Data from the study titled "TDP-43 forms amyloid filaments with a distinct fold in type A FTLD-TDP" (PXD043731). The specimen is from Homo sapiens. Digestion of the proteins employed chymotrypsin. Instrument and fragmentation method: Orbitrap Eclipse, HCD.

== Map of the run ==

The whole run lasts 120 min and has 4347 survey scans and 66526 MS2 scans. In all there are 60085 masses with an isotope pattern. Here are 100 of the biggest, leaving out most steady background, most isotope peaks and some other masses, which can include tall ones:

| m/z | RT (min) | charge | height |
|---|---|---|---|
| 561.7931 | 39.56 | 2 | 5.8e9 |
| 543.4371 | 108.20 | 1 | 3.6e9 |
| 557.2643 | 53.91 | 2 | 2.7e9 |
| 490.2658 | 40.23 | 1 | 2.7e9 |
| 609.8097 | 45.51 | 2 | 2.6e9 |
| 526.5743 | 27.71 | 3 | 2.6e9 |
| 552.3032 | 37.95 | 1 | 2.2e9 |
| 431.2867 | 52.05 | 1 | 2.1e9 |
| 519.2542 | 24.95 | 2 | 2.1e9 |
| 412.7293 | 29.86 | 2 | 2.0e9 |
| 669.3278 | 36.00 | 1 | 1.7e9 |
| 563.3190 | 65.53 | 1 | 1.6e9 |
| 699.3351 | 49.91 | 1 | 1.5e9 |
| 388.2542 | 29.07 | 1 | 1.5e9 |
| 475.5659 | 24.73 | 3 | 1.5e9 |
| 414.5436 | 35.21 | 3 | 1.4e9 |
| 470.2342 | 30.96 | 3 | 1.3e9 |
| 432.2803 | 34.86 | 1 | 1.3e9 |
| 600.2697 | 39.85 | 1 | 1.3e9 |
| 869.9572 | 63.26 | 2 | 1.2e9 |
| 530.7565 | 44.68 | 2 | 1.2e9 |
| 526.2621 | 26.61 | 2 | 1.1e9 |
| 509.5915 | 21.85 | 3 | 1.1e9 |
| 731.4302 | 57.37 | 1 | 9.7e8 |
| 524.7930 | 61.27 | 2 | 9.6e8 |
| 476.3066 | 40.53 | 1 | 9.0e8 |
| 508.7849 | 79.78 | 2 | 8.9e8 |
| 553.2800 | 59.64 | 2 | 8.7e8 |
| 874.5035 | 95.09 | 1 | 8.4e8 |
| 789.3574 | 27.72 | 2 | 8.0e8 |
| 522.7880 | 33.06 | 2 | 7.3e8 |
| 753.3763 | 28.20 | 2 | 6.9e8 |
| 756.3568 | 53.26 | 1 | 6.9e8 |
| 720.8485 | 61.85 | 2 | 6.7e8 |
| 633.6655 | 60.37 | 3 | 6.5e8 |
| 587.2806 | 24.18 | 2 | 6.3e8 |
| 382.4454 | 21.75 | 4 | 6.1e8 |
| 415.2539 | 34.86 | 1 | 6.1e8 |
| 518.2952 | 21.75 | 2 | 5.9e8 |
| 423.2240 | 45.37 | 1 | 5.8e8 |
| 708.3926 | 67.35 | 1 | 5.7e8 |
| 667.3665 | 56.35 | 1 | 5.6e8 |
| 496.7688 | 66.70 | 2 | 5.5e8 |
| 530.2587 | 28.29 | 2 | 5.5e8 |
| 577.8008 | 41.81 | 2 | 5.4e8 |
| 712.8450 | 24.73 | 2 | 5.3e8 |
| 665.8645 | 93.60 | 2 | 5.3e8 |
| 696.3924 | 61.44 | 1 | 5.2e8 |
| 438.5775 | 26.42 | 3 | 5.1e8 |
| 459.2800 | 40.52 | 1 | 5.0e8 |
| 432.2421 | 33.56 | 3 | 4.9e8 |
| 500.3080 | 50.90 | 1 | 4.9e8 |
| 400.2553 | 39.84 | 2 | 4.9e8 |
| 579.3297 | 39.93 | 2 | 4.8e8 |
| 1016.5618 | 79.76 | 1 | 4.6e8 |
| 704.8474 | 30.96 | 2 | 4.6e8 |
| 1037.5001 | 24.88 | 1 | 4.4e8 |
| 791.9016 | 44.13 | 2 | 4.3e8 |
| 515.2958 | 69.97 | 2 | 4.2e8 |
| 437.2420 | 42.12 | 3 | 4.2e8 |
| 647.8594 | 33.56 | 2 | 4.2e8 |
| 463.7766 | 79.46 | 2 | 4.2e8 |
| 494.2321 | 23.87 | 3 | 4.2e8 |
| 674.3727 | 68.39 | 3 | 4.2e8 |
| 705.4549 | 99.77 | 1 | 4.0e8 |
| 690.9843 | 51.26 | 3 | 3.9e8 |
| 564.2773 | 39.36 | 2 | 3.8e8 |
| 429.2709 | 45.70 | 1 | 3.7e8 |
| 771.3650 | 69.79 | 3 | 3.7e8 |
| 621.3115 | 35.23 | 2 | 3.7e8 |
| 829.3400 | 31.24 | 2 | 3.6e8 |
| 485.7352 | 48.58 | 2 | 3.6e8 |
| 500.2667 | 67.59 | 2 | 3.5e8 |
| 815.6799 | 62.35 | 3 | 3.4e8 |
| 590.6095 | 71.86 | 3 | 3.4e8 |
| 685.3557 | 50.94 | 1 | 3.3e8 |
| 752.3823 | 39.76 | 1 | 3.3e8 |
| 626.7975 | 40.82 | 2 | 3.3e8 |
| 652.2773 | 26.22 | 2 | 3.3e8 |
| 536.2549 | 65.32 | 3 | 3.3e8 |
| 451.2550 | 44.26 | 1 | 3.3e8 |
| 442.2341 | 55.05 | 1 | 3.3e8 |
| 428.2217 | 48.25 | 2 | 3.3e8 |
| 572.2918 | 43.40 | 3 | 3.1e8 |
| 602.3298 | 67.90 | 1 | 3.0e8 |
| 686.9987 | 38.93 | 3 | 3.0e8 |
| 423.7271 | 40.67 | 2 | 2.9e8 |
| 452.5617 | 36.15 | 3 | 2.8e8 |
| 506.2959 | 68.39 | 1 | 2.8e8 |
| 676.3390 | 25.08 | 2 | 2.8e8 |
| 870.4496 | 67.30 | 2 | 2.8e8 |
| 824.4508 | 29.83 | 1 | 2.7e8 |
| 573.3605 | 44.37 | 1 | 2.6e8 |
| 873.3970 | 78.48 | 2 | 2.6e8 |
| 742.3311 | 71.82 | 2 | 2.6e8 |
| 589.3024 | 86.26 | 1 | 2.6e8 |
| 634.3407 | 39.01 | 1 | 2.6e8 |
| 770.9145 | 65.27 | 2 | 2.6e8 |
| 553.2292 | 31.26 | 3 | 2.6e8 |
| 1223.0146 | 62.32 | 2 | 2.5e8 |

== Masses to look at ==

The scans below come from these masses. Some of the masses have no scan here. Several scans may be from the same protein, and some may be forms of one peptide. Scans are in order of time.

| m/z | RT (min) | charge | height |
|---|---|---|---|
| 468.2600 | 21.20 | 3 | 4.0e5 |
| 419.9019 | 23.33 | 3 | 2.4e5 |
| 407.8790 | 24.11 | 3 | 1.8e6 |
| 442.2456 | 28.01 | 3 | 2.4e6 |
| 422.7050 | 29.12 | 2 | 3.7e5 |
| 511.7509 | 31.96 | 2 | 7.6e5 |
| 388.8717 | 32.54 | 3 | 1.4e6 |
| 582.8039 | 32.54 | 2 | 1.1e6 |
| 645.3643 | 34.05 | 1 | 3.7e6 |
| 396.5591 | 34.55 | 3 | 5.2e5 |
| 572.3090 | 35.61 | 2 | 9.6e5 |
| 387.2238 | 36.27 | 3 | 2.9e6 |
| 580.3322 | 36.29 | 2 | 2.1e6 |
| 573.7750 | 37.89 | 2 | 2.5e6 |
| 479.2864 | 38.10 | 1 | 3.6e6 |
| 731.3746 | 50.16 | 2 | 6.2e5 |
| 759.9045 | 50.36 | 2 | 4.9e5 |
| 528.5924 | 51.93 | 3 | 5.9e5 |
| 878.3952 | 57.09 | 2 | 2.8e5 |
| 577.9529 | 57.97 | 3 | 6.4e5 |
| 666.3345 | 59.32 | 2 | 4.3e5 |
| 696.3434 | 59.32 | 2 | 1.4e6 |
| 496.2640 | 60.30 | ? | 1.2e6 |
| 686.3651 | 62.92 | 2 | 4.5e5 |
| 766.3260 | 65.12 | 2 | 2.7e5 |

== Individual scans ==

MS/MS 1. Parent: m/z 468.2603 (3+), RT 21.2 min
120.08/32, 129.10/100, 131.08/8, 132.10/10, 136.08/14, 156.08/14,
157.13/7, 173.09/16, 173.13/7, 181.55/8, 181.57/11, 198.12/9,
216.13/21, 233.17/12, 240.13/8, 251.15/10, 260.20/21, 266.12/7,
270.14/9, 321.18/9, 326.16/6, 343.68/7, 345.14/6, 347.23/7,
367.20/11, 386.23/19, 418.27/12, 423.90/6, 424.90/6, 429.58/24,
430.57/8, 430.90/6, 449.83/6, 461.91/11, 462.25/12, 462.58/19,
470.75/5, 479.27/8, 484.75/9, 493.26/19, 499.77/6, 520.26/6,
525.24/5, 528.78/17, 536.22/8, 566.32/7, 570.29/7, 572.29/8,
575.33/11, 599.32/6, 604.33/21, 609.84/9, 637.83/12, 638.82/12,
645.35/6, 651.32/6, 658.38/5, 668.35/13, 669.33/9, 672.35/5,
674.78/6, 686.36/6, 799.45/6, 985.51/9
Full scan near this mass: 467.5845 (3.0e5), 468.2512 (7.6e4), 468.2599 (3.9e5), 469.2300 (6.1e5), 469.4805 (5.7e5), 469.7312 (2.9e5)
Ion assignments:
604.33 → y6
260.20 → y2
462.58 → parent-NH3 3+
493.26 → b9 2+
528.78 → b10 2+
668.35 → b6-H2O
418.27 → y4
637.83 → y12 2+
132.10 → y1
985.51 → b9
669.33 → b6-NH3
484.75 → b9-NH3 2+
572.29 → b11 2+
343.68 → b6 2+
347.23 → y3
686.36 → b6
520.26 → b10-NH3 2+
799.45 → b7
599.32 → b5
345.14 → int. GEAS
Putative peptide: KNREASLGEASKL - 99%
Protein: Spectrin beta chain, non-erythrocytic 1 (SPTBN1, Q01082)

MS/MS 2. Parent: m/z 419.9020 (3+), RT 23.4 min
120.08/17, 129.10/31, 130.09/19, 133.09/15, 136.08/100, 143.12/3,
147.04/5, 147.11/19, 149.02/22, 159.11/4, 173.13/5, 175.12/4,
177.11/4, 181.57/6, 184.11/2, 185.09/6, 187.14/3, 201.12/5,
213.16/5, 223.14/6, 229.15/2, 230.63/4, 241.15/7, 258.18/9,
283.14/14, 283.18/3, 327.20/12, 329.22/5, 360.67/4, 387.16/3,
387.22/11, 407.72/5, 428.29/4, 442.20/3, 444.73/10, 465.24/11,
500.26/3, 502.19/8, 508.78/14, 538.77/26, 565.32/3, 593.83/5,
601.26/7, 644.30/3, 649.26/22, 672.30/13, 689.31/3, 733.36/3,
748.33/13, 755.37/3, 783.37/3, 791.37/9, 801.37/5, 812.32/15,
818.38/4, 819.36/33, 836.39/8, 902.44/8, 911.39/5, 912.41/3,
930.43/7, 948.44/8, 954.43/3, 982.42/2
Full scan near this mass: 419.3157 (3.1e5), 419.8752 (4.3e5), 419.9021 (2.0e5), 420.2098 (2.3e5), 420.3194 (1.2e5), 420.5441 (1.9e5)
Ion assignments:
508.78 → y8 2+
387.22 → y6 2+
444.73 → y7 2+
593.83 → y10 2+
230.63 → y3 2+
177.11 → b4-NH3 2+
175.12 → y1
565.32 → y9 2+
500.26 → y8-NH3 2+
Putative peptide: AGLKDLAEERR - 90%
Protein: Spectrin beta chain, non-erythrocytic 1 (SPTBN1, Q01082)

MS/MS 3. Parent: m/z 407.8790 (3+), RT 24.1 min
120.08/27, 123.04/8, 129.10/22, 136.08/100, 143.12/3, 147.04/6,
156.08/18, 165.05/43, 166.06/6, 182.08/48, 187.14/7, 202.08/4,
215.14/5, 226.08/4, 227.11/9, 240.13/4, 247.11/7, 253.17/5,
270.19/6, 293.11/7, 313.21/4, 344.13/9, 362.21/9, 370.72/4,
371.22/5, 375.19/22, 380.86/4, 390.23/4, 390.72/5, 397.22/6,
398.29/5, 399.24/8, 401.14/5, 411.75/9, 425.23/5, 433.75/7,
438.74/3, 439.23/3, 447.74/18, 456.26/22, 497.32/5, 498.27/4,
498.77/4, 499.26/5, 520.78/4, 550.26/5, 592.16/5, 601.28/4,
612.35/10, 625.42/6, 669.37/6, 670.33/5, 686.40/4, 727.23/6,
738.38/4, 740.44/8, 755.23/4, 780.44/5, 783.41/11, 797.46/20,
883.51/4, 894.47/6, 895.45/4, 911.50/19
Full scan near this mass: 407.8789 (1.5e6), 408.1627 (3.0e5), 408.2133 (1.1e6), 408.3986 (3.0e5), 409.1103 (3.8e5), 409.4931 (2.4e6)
Ion assignments:
136.08 → imm Y
182.08 → y1
456.26 → b8 2+
797.46 → b7
911.50 → b8
447.74 → b8-NH3 2+
362.21 → b6-NH3 2+
399.24 → b7 2+
740.44 → b6
293.11 → y2-H2O
625.42 → b5
270.19 → int. LR
894.47 → b8-NH3
780.44 → b7-NH3
499.26 → int. RLND
401.14 → int. NDGN
390.72 → b7-NH3 2+
497.32 → int. LRLN
398.29 → b3
883.51 → a8
390.23 → b7-H2O 2+
370.72 → b6 2+
313.21 → b5 2+
520.78 → b9 2+
Putative peptide: KLRLNDGNEY - 99%
Protein: Spectrin beta chain, non-erythrocytic 1 (SPTBN1, Q01082)

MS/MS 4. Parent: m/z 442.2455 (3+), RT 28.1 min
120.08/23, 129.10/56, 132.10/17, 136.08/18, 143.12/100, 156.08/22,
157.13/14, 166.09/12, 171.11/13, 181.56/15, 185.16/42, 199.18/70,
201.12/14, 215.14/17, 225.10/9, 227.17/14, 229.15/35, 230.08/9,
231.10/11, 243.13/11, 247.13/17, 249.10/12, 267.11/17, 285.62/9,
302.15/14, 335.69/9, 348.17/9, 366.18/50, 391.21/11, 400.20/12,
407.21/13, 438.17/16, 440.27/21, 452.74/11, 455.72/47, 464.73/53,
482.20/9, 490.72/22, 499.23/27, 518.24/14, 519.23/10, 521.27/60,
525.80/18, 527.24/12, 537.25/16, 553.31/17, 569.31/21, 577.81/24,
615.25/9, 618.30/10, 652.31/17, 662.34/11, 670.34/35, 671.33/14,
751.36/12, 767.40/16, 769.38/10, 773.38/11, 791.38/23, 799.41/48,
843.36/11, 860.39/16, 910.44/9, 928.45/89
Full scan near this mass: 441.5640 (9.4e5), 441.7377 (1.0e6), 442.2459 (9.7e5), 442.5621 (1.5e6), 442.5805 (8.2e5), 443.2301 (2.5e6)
Ion assignments:
143.12 → a2
928.45 → y7
521.27 → y8 2+
464.73 → y7 2+
799.41 → y6
455.72 → y7-H2O 2+
577.81 → y9 2+
156.08 → y1
569.31 → y4
440.27 → y3
171.11 → b2
400.20 → y6 2+
391.21 → y6-H2O 2+
910.44 → y7-H2O
335.69 → y5 2+
Putative peptide: GLLIEETEKRH - 99%
Protein: Spectrin beta chain, non-erythrocytic 1 (SPTBN1, Q01082)

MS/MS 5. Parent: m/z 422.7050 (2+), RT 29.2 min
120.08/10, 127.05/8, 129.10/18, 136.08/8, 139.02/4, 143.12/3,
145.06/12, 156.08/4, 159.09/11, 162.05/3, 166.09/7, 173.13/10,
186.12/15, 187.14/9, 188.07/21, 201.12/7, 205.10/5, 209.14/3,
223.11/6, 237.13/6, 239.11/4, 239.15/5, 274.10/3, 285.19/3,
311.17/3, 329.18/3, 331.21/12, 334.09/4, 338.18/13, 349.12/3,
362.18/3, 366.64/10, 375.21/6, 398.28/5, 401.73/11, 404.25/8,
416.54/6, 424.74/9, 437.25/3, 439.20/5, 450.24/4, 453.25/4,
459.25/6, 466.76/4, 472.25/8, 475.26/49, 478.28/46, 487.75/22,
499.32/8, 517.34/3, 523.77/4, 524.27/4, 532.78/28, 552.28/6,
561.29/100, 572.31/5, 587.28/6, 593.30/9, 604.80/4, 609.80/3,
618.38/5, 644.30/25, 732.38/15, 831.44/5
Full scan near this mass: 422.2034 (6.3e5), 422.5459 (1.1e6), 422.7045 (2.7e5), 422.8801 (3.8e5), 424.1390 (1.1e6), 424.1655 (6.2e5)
Ion assignments:
338.18 → b3
159.09 → imm W
173.13 → a2
201.12 → b2
205.10 → y1
437.25 → b4
Putative peptide: VTHVSDW as its M+1 isotope - 65%
Protein: Protein CREG1 (CREG1, O75629), if the peptide is right

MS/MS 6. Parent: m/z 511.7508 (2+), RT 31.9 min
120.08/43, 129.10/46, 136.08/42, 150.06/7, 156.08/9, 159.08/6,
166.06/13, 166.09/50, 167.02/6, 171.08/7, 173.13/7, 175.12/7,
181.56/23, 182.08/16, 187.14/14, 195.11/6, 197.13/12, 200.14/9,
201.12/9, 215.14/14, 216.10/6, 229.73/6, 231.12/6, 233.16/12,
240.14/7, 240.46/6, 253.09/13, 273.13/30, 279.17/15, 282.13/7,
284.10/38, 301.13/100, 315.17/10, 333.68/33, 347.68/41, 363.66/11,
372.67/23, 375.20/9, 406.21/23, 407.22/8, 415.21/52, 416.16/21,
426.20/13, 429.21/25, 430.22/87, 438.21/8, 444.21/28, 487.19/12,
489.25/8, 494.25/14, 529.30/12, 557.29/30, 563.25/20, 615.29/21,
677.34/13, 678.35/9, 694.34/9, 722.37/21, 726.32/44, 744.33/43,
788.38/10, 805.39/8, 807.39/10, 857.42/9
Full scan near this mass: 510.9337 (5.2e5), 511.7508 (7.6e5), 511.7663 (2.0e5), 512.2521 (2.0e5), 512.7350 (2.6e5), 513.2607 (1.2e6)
Ion assignments:
301.13 → b2
430.22 → y7 2+
166.09 → y1
726.32 → b6-H2O
744.33 → b6
120.08 → imm F
136.08 → imm Y
273.13 → a2
444.21 → int. DAKE
429.21 → b7 2+
372.67 → b6 2+
615.29 → b5
722.37 → y6
416.16 → b3
279.17 → y2
253.09 → int. HD
487.19 → b4
363.66 → b6-H2O 2+
315.17 → int. DAK
200.14 → int. AK
857.42 → b7
Putative peptide: YHDAKEIF - 99%
Protein: Spectrin beta chain, non-erythrocytic 1 (SPTBN1, Q01082)

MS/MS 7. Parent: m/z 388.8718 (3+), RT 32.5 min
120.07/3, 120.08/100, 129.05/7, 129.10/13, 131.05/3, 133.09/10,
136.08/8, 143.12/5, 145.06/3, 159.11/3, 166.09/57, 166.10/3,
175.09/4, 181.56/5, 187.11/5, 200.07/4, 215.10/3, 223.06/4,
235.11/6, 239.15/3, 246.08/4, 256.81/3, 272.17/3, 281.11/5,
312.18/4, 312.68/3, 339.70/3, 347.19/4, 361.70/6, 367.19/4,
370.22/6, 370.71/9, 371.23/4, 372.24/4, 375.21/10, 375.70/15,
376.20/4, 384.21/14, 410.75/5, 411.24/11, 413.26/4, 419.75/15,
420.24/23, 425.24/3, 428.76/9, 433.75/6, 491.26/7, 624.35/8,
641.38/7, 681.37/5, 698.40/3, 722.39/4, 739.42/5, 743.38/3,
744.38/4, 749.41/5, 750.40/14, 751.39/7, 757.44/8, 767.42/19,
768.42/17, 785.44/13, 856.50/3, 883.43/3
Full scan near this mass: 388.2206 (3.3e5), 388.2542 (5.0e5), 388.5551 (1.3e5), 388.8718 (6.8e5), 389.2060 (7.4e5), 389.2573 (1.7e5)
Ion assignments:
120.08 → b2-H2O 2+
166.09 → y1
767.42 → b7-H2O
768.42 → b7-NH3
384.21 → b7-H2O 2+
785.44 → b7
757.44 → a7
624.35 → b5-NH3
641.38 → b5
491.26 → b9-H2O 2+
433.75 → b8-H2O 2+
281.11 → y2
681.37 → b6-NH3
187.11 → int. SV
413.26 → b3
312.18 → b5-H2O 2+
159.11 → int. SV-CO
698.40 → b6
145.06 → int. GS
215.10 → int. VD
312.68 → b5-NH3 2+
239.15 → b2-H2O
Putative peptide: QKRLDGSVDF - 99%
Protein: Fibrinogen gamma chain (FGG, P02679)

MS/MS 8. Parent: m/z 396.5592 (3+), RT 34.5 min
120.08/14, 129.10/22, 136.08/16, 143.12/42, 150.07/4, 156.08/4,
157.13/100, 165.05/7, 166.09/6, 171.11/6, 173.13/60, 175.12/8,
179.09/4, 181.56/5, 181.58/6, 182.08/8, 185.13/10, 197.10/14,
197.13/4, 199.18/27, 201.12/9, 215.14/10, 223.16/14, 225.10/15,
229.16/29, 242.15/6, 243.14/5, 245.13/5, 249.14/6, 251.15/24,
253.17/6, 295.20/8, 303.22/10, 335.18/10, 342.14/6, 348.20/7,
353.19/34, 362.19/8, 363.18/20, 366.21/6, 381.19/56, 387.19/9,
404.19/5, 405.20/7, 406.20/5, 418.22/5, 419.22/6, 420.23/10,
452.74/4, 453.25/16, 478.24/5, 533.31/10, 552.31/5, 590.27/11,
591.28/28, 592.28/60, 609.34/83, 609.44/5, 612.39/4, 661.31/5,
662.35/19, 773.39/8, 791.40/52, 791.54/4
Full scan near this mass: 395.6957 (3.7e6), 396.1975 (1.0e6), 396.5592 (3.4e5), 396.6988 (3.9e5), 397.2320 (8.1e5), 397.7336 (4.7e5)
Relative to scan 4, the neutral mass is about 137.06 Da lighter. The peaks in common include scan 4's b2. Moved by the same mass, divided by the ion's charge: that scan's y3 to 303.22 (y2 here), y6 to 662.35 (y5 here), y7 to 791.40 (y6 here), y8 2+ to 452.74 (y7 2+ here).
Ion assignments:
791.40 → y6
143.12 → a2
662.35 → y5
533.31 → y4
303.22 → y2
387.19 → y6-H2O 2+
175.12 → y1
773.39 → y6-H2O
171.11 → b2
452.74 → y7 2+
Putative peptide: GLLIEETEKR - 99%
Protein: Spectrin beta chain, non-erythrocytic 1 (SPTBN1, Q01082)

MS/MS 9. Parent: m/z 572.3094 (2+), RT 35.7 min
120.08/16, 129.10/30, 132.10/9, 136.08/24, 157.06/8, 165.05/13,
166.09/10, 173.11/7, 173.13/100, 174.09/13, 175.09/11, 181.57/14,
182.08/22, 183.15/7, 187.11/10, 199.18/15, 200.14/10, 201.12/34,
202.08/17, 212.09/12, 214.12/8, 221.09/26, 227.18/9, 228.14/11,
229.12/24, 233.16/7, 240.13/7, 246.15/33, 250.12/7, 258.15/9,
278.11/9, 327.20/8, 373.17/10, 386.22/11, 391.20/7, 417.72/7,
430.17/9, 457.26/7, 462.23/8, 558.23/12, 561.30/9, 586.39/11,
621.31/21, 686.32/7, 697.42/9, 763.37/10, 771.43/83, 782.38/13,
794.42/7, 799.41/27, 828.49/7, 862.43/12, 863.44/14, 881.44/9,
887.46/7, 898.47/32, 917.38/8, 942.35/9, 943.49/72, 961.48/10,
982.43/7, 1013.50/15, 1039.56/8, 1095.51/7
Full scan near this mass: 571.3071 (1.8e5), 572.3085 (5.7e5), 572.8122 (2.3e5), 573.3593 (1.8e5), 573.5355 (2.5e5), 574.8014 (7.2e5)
Ion assignments:
246.15 → y2
898.47 → b8
799.41 → b7
229.12 → y2-NH3
202.08 → b2
782.38 → b7-NH3
174.09 → a2
558.23 → b5
228.14 → y2-H2O
586.39 → y5
132.10 → y1
430.17 → b4
697.42 → y6-NH3
881.44 → b8-NH3
327.20 → y3-H2O
686.32 → b6
828.49 → y7
391.20 → b7-H2O 2+
Putative peptide: NSNNQKIVNL - 99%
Protein: Fibrinogen gamma chain (FGG, P02679)

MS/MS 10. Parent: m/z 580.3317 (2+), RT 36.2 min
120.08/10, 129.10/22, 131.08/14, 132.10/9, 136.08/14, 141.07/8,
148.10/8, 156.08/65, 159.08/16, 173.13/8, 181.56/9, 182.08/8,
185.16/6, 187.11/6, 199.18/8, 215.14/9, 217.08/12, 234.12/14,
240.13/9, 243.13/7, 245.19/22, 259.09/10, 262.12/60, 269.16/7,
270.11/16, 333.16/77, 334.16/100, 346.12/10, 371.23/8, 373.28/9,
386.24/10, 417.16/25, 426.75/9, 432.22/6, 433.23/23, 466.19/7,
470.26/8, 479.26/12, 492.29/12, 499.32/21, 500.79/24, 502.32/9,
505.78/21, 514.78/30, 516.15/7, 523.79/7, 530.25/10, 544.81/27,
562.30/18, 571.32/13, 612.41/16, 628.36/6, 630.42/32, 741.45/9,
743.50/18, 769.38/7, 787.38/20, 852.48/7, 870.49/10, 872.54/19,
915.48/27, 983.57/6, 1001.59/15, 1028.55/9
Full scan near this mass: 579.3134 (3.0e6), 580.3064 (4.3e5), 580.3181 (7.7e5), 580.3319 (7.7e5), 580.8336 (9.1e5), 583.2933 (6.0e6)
Ion assignments:
630.42 → y5
514.78 → b9 2+
915.48 → b8
544.81 → y9 2+
417.16 → b4
245.19 → y2
505.78 → b9-H2O 2+
499.32 → int. IKEK
787.38 → b7
872.54 → y7
743.50 → y6
159.08 → b2
270.11 → b3-H2O
612.41 → y5-H2O
1001.59 → y8
131.08 → a2
571.32 → parent-H2O 2+
492.29 → y8-H2O 2+
530.25 → b5
386.24 → int. KEK
346.12 → int. SEE
502.32 → y4
132.10 → y1
373.28 → y3
141.07 → b2-H2O
371.23 → int. EIK
769.38 → b7-H2O
983.57 → y8-H2O
Putative peptide: ASEEIKEKLL - 99%
Protein: Spectrin beta chain, non-erythrocytic 1 (SPTBN1, Q01082)

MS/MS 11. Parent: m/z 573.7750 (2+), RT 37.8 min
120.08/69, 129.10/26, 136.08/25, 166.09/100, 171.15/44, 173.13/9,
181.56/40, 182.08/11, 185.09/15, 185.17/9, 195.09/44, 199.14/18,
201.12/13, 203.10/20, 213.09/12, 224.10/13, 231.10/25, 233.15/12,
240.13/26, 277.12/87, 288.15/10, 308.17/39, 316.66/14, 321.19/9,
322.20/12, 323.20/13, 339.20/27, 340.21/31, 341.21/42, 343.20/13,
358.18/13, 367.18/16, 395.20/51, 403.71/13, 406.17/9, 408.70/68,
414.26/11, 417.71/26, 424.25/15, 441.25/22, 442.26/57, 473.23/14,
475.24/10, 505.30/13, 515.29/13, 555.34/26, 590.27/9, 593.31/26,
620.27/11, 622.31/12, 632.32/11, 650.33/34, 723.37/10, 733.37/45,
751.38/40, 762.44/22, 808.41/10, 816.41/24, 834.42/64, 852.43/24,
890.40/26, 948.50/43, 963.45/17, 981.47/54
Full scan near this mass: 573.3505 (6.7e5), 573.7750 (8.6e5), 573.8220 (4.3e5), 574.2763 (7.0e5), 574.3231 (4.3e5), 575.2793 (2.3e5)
Ion assignments:
166.09 → y1
277.12 → y2-H2O
120.08 → imm F
834.42 → b9-H2O
981.47 → b10
395.20 → b4
733.37 → b8-H2O
195.09 → b2
751.38 → b8
308.17 → b3
650.33 → b7
417.71 → b9-H2O 2+
593.31 → b6
231.10 → int. TE
852.43 → b9
203.10 → int. TT
963.45 → b10-H2O
367.18 → b8-H2O 2+
185.09 → int. SP
316.66 → b7-H2O 2+
201.12 → int. LS
213.09 → int. TE-H2O
632.32 → b7-H2O
288.15 → b6-H2O 2+
173.13 → int. LS-CO
Putative peptide: GHLSPTGTTEF - 99%
Protein: Fibrinogen gamma chain (FGG, P02679)

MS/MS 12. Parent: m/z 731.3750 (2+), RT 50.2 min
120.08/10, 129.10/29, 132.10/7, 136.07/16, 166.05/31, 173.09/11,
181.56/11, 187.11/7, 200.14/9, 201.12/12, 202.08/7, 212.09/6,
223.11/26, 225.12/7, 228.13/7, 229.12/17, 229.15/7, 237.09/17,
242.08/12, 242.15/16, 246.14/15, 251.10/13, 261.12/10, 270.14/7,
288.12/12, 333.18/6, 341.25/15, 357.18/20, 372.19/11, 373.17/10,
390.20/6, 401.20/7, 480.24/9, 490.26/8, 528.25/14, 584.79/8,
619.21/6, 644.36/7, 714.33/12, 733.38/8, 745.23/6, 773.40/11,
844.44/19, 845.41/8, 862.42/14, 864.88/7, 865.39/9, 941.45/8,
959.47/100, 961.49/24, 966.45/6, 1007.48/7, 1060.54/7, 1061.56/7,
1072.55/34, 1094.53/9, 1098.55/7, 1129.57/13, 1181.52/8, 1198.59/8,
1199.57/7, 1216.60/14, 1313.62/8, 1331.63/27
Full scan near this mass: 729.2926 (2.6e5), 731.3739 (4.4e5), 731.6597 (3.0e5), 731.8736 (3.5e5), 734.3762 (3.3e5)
Ion assignments:
959.47 → b9
1072.55 → b10
357.18 → int. ADIG
844.44 → b8
229.12 → y2-NH3
246.14 → y2
341.25 → b3
1216.60 → b12
1129.57 → b11
372.19 → y4-H2O
773.40 → b7
373.17 → y4-NH3
480.24 → b9 2+
1198.59 → b12-H2O
941.45 → b9-H2O
1313.62 → b13-NH3
132.10 → y1
228.13 → y2-H2O
644.36 → b6
1199.57 → b12-NH3
333.18 → y3
390.20 → y4
Putative peptide: KVISDTEADIGSNL - 99%
Protein: Contactin-2 (CNTN2, Q02246)

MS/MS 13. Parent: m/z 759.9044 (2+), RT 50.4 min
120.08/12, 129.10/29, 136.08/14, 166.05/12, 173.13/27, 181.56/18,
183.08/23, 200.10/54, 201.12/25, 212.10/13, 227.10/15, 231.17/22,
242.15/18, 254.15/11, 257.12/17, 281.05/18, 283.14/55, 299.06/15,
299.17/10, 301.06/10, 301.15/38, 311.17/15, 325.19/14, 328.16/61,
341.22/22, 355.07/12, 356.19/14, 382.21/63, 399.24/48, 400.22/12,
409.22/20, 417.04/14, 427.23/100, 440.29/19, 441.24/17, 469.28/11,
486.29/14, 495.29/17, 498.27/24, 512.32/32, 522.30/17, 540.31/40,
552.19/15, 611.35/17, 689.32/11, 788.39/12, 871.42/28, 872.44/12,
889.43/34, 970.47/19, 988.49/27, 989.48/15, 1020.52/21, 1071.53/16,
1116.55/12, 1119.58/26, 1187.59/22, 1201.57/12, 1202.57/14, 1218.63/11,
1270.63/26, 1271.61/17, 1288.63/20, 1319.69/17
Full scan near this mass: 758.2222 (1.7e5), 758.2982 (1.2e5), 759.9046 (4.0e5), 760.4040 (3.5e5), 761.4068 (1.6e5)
Ion assignments:
382.21 → b4-H2O
283.14 → b3-H2O
200.10 → b2
301.15 → b3
1119.58 → y11
1270.63 → b13-H2O
183.08 → b2-NH3
231.17 → y2
1187.59 → b12
1020.52 → y10
1288.63 → b13
970.47 → b10-NH3
1271.61 → b13-NH3
1319.69 → y13
400.22 → b4
1116.55 → b11
1218.63 → y12
Putative peptide: AQTVVDSASKEATVL - 99%
Protein: Contactin-2 (CNTN2, Q02246)

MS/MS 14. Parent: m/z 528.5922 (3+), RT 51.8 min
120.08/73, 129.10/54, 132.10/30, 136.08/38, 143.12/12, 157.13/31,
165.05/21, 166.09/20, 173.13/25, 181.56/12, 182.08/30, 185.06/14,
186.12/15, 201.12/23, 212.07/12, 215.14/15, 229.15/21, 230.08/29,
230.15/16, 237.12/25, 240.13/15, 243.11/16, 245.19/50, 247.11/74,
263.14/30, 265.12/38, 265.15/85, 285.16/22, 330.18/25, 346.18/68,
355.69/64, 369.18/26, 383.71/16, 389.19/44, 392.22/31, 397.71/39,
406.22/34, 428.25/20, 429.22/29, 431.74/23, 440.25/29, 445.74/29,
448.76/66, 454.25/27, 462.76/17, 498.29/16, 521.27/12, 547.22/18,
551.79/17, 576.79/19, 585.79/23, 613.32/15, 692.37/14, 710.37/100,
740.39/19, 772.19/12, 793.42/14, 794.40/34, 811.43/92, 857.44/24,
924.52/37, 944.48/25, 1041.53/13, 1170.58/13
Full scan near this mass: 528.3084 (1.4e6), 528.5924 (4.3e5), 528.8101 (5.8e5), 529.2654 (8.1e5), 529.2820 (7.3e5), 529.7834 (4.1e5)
Ion assignments:
811.43 → y6
397.71 → y6-NH3 2+
136.08 → imm Y
406.22 → y6 2+
794.40 → y6-NH3
182.08 → y1
230.08 → b2
585.79 → y9 2+
576.79 → y9-H2O 2+
793.42 → y6-H2O
1041.53 → y8
1170.58 → y9
521.27 → y8 2+
212.07 → b2-H2O
Putative peptide: DNAIETEKMIEKY - 90%
Protein: Spectrin beta chain, non-erythrocytic 1 (SPTBN1, Q01082)

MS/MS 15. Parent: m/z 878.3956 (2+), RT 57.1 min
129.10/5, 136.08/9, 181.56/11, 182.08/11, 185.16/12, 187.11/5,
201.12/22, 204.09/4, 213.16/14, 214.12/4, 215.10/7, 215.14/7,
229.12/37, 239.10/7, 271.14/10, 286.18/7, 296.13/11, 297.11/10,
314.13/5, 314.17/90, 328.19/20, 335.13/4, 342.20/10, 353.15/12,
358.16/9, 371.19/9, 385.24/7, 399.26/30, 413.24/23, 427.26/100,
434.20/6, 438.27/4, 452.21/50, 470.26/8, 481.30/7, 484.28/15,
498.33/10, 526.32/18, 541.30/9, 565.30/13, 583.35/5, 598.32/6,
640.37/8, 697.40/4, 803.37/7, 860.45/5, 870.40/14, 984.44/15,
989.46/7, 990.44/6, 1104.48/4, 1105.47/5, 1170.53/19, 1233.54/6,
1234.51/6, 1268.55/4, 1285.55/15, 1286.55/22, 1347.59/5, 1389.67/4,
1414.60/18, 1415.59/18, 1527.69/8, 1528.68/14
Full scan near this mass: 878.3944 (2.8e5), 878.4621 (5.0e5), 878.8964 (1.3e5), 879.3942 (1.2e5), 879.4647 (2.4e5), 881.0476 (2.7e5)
Ion assignments:
229.12 → b2
201.12 → a2
1286.55 → y11 M+1
1170.53 → y10
1415.59 → y12 M+1
1414.60 → y12
1285.55 → y11
984.44 → y9
870.40 → y8
182.08 → y1
297.11 → y2
342.20 → b3
358.16 → int. LED
136.08 → imm Y
1527.69 → y13
Putative peptide: VELEDWNGRTSTADY - 99%
Protein: Fibrinogen gamma chain (FGG, P02679)

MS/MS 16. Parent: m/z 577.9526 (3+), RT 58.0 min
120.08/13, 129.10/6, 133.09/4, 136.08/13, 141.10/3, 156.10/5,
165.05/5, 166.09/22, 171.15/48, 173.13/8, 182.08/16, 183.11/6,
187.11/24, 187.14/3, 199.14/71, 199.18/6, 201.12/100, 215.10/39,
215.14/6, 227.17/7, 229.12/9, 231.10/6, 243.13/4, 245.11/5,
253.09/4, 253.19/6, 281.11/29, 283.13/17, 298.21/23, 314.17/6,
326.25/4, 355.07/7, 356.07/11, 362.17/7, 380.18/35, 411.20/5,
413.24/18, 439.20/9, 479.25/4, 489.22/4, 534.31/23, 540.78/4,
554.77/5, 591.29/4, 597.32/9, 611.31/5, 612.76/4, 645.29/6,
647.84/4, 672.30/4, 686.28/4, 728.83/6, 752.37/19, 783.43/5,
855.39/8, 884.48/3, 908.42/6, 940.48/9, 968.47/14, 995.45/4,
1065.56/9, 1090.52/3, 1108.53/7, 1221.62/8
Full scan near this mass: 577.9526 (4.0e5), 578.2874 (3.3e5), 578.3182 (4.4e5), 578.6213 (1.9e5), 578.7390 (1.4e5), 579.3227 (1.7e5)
Ion assignments:
201.12 → a2
752.37 → y13 2+
283.13 → y2
182.08 → y1
136.08 → imm Y
1065.56 → y9
229.12 → b2
439.20 → int. SVDH
Putative peptide: DISVDHPDEKSIITY - 90%
Protein: Spectrin beta chain, non-erythrocytic 1 (SPTBN1, Q01082)

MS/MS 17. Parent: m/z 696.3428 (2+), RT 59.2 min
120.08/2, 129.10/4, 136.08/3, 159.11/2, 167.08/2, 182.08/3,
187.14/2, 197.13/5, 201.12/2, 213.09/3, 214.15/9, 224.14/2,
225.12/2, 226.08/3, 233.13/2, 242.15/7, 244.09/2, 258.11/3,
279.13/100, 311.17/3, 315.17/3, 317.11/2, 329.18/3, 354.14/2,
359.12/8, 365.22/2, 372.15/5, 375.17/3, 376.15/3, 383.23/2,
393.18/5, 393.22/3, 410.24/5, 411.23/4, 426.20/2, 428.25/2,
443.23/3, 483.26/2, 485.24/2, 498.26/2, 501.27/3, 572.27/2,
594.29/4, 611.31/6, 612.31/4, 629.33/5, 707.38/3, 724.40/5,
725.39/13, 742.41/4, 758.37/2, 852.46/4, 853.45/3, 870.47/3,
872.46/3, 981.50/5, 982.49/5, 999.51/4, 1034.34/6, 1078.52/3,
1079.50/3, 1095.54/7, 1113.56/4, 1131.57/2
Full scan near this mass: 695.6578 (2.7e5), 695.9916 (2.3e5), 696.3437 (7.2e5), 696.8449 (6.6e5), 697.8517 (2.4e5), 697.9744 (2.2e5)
Ion assignments:
279.13 → y2
725.39 → b7-NH3
214.15 → a2
242.15 → b2
1095.54 → b10-H2O
611.31 → b6-H2O
982.49 → b9-NH3
372.15 → int. QEN
724.40 → b7-H2O
393.18 → y3
629.33 → b6
981.50 → b9-H2O
410.24 → b4-H2O
742.41 → b7
411.23 → b4-NH3
852.46 → b8-H2O
1113.56 → b10
999.51 → b9
329.18 → b3
136.08 → imm Y
182.08 → y1
311.17 → b3-H2O
853.45 → b8-NH3
315.17 → int. SNL
376.15 → y3-NH3
226.08 → int. EN-H2O
258.11 → int. QE
375.17 → y3-H2O
870.47 → b8
443.23 → int. SNLQ
498.26 → b5-NH3
485.24 → int. NLQE
225.12 → b2-NH3
428.25 → b4
224.14 → b2-H2O
354.14 → int. QEN-H2O
201.12 → int. LS
244.09 → int. EN
Putative peptide: QLSVSNLQENPY - 99%
Protein: Protein CREG1 (CREG1, O75629)

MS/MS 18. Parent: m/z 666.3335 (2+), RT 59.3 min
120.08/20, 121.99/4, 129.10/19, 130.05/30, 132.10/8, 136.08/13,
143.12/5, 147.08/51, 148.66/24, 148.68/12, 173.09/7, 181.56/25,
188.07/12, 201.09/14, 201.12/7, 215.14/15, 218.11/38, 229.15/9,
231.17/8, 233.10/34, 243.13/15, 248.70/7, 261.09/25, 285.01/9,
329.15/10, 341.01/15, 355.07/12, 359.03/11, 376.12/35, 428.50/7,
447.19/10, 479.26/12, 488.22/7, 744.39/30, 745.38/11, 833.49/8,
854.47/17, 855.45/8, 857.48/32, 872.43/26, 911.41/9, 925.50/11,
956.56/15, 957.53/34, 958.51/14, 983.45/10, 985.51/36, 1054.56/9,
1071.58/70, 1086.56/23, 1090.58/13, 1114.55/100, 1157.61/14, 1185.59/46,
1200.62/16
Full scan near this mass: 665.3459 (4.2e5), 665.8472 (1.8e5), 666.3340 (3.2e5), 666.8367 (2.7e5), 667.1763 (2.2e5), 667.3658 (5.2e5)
Ion assignments:
1114.55 → b9
1071.58 → y9
147.08 → y1
1185.59 → b10
218.11 → y2
985.51 → b8
376.12 → b3
233.10 → a2
857.48 → y7
130.05 → y1-NH3
744.39 → y6
872.43 → b7
261.09 → b2
1086.56 → a9
1200.62 → y10
215.14 → int. IE-CO
956.56 → y8
243.13 → int. IE
201.09 → y2-NH3
329.15 → y3-H2O
1054.56 → y9-NH3
Putative peptide: MEDVIRQIEAQ - 99%
Protein: Spectrin beta chain, non-erythrocytic 1 (SPTBN1, Q01082)

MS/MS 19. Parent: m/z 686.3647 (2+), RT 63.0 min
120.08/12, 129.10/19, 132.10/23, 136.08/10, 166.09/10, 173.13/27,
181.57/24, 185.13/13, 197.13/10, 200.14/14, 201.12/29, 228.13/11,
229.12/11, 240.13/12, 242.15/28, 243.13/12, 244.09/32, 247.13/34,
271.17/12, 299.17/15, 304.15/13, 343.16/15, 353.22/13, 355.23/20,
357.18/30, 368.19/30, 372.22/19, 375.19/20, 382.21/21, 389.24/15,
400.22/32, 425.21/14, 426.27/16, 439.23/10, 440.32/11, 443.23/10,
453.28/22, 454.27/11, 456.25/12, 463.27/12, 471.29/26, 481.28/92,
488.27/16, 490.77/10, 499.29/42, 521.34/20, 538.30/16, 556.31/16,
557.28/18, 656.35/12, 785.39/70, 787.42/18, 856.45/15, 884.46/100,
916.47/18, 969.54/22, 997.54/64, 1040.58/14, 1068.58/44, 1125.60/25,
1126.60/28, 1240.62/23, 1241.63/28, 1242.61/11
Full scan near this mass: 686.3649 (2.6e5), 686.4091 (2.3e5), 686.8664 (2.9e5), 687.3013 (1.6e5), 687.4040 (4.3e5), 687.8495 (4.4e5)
Ion assignments:
884.46 → b8
785.39 → b7
997.54 → b9
1068.58 → b10
247.13 → y2
244.09 → int. AGD
357.18 → y4-H2O
242.15 → int. LAG
1126.60 → b11 M+1
1241.63 → b12 M+1
1125.60 → b11
132.10 → y1
1240.62 → b12
969.54 → a9
375.19 → y4
557.28 → b5
488.27 → y5
1040.58 → a10
304.15 → y3
656.35 → b6
229.12 → y2-H2O
Putative peptide: ASQNRVEVLAGDL - 98%
Protein: Contactin-2 (CNTN2, Q02246)

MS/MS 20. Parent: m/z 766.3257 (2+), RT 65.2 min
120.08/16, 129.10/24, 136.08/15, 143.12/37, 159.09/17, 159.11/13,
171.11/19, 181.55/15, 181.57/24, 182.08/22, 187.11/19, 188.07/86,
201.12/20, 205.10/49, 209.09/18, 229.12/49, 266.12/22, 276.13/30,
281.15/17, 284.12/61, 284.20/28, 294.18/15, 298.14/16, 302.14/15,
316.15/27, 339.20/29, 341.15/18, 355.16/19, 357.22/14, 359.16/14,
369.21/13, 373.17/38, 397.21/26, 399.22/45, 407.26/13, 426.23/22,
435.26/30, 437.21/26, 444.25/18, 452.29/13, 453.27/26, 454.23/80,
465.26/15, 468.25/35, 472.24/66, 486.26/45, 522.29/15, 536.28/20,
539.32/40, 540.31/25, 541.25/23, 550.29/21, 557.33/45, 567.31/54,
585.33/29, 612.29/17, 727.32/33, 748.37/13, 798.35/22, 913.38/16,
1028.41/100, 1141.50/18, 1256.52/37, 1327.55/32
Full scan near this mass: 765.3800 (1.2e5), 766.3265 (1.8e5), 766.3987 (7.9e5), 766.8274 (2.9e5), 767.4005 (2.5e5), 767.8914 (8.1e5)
Ion assignments:
1028.41 → b9
205.10 → y1
1256.52 → b11
727.32 → b6
1327.55 → b12
276.13 → y2
541.25 → b4
798.35 → b7
266.12 → b2
355.16 → b6-H2O 2+
612.29 → b5
159.09 → imm W
120.08 → imm F
913.38 → b8
Putative peptide: HQFQADADDIDAW - 99%
Protein: Spectrin beta chain, non-erythrocytic 1 (SPTBN1, Q01082)

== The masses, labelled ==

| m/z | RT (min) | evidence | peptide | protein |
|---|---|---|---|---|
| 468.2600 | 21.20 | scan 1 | KNREASLGEASKL | SPTBN1 |
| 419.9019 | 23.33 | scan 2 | AGLKDLAEERR | SPTBN1 |
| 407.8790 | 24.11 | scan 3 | KLRLNDGNEY | SPTBN1 |
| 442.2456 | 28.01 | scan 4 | GLLIEETEKRH | SPTBN1 |
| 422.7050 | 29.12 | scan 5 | VTHVSDW as its M+1 isotope (uncertain) | CREG1, if the peptide is right |
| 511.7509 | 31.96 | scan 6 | YHDAKEIF | SPTBN1 |
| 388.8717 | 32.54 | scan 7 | QKRLDGSVDF | FGG |
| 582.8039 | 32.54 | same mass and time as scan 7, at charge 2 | QKRLDGSVDF | FGG |
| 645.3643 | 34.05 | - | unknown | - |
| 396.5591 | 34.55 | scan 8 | GLLIEETEKR | SPTBN1 |
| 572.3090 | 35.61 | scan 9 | NSNNQKIVNL | FGG |
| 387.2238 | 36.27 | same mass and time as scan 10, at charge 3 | ASEEIKEKLL | SPTBN1 |
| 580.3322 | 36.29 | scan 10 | ASEEIKEKLL | SPTBN1 |
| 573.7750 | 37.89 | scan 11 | GHLSPTGTTEF | FGG |
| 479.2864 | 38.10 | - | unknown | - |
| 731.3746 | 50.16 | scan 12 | KVISDTEADIGSNL | CNTN2 |
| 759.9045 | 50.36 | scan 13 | AQTVVDSASKEATVL | CNTN2 |
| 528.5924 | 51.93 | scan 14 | DNAIETEKMIEKY | SPTBN1 |
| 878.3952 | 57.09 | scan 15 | VELEDWNGRTSTADY | FGG |
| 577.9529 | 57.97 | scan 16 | DISVDHPDEKSIITY | SPTBN1 |
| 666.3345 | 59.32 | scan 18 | MEDVIRQIEAQ | SPTBN1 |
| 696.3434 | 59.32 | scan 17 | QLSVSNLQENPY | CREG1 |
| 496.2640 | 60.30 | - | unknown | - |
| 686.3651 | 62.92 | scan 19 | ASQNRVEVLAGDL | CNTN2 |
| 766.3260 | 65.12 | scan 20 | HQFQADADDIDAW | SPTBN1 |

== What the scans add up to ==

- Scans 1, 2, 3, 4, 6, 8, 10, 14, 16, 18 and 20: 11 peptides of Spectrin beta chain, non-erythrocytic 1 (SPTBN1, Q01082). These scans cover residues 255-269, 295-307, 747-759, 1052-1064, 1575-1585, 1681-1691, 1811-1818, 1927-1937, 1984-1993 and 2276-2285 of its 2364 residues.
- Scans 7, 9, 11 and 15: 4 peptides of Fibrinogen gamma chain (FGG, P02679). These scans cover residues 141-150, 221-230, 242-252 and 274-288 of its 453 residues.
- Scans 12, 13 and 19: 3 peptides of Contactin-2 (CNTN2, Q02246). These scans cover residues 331-344, 368-380 and 589-603 of its 1040 residues.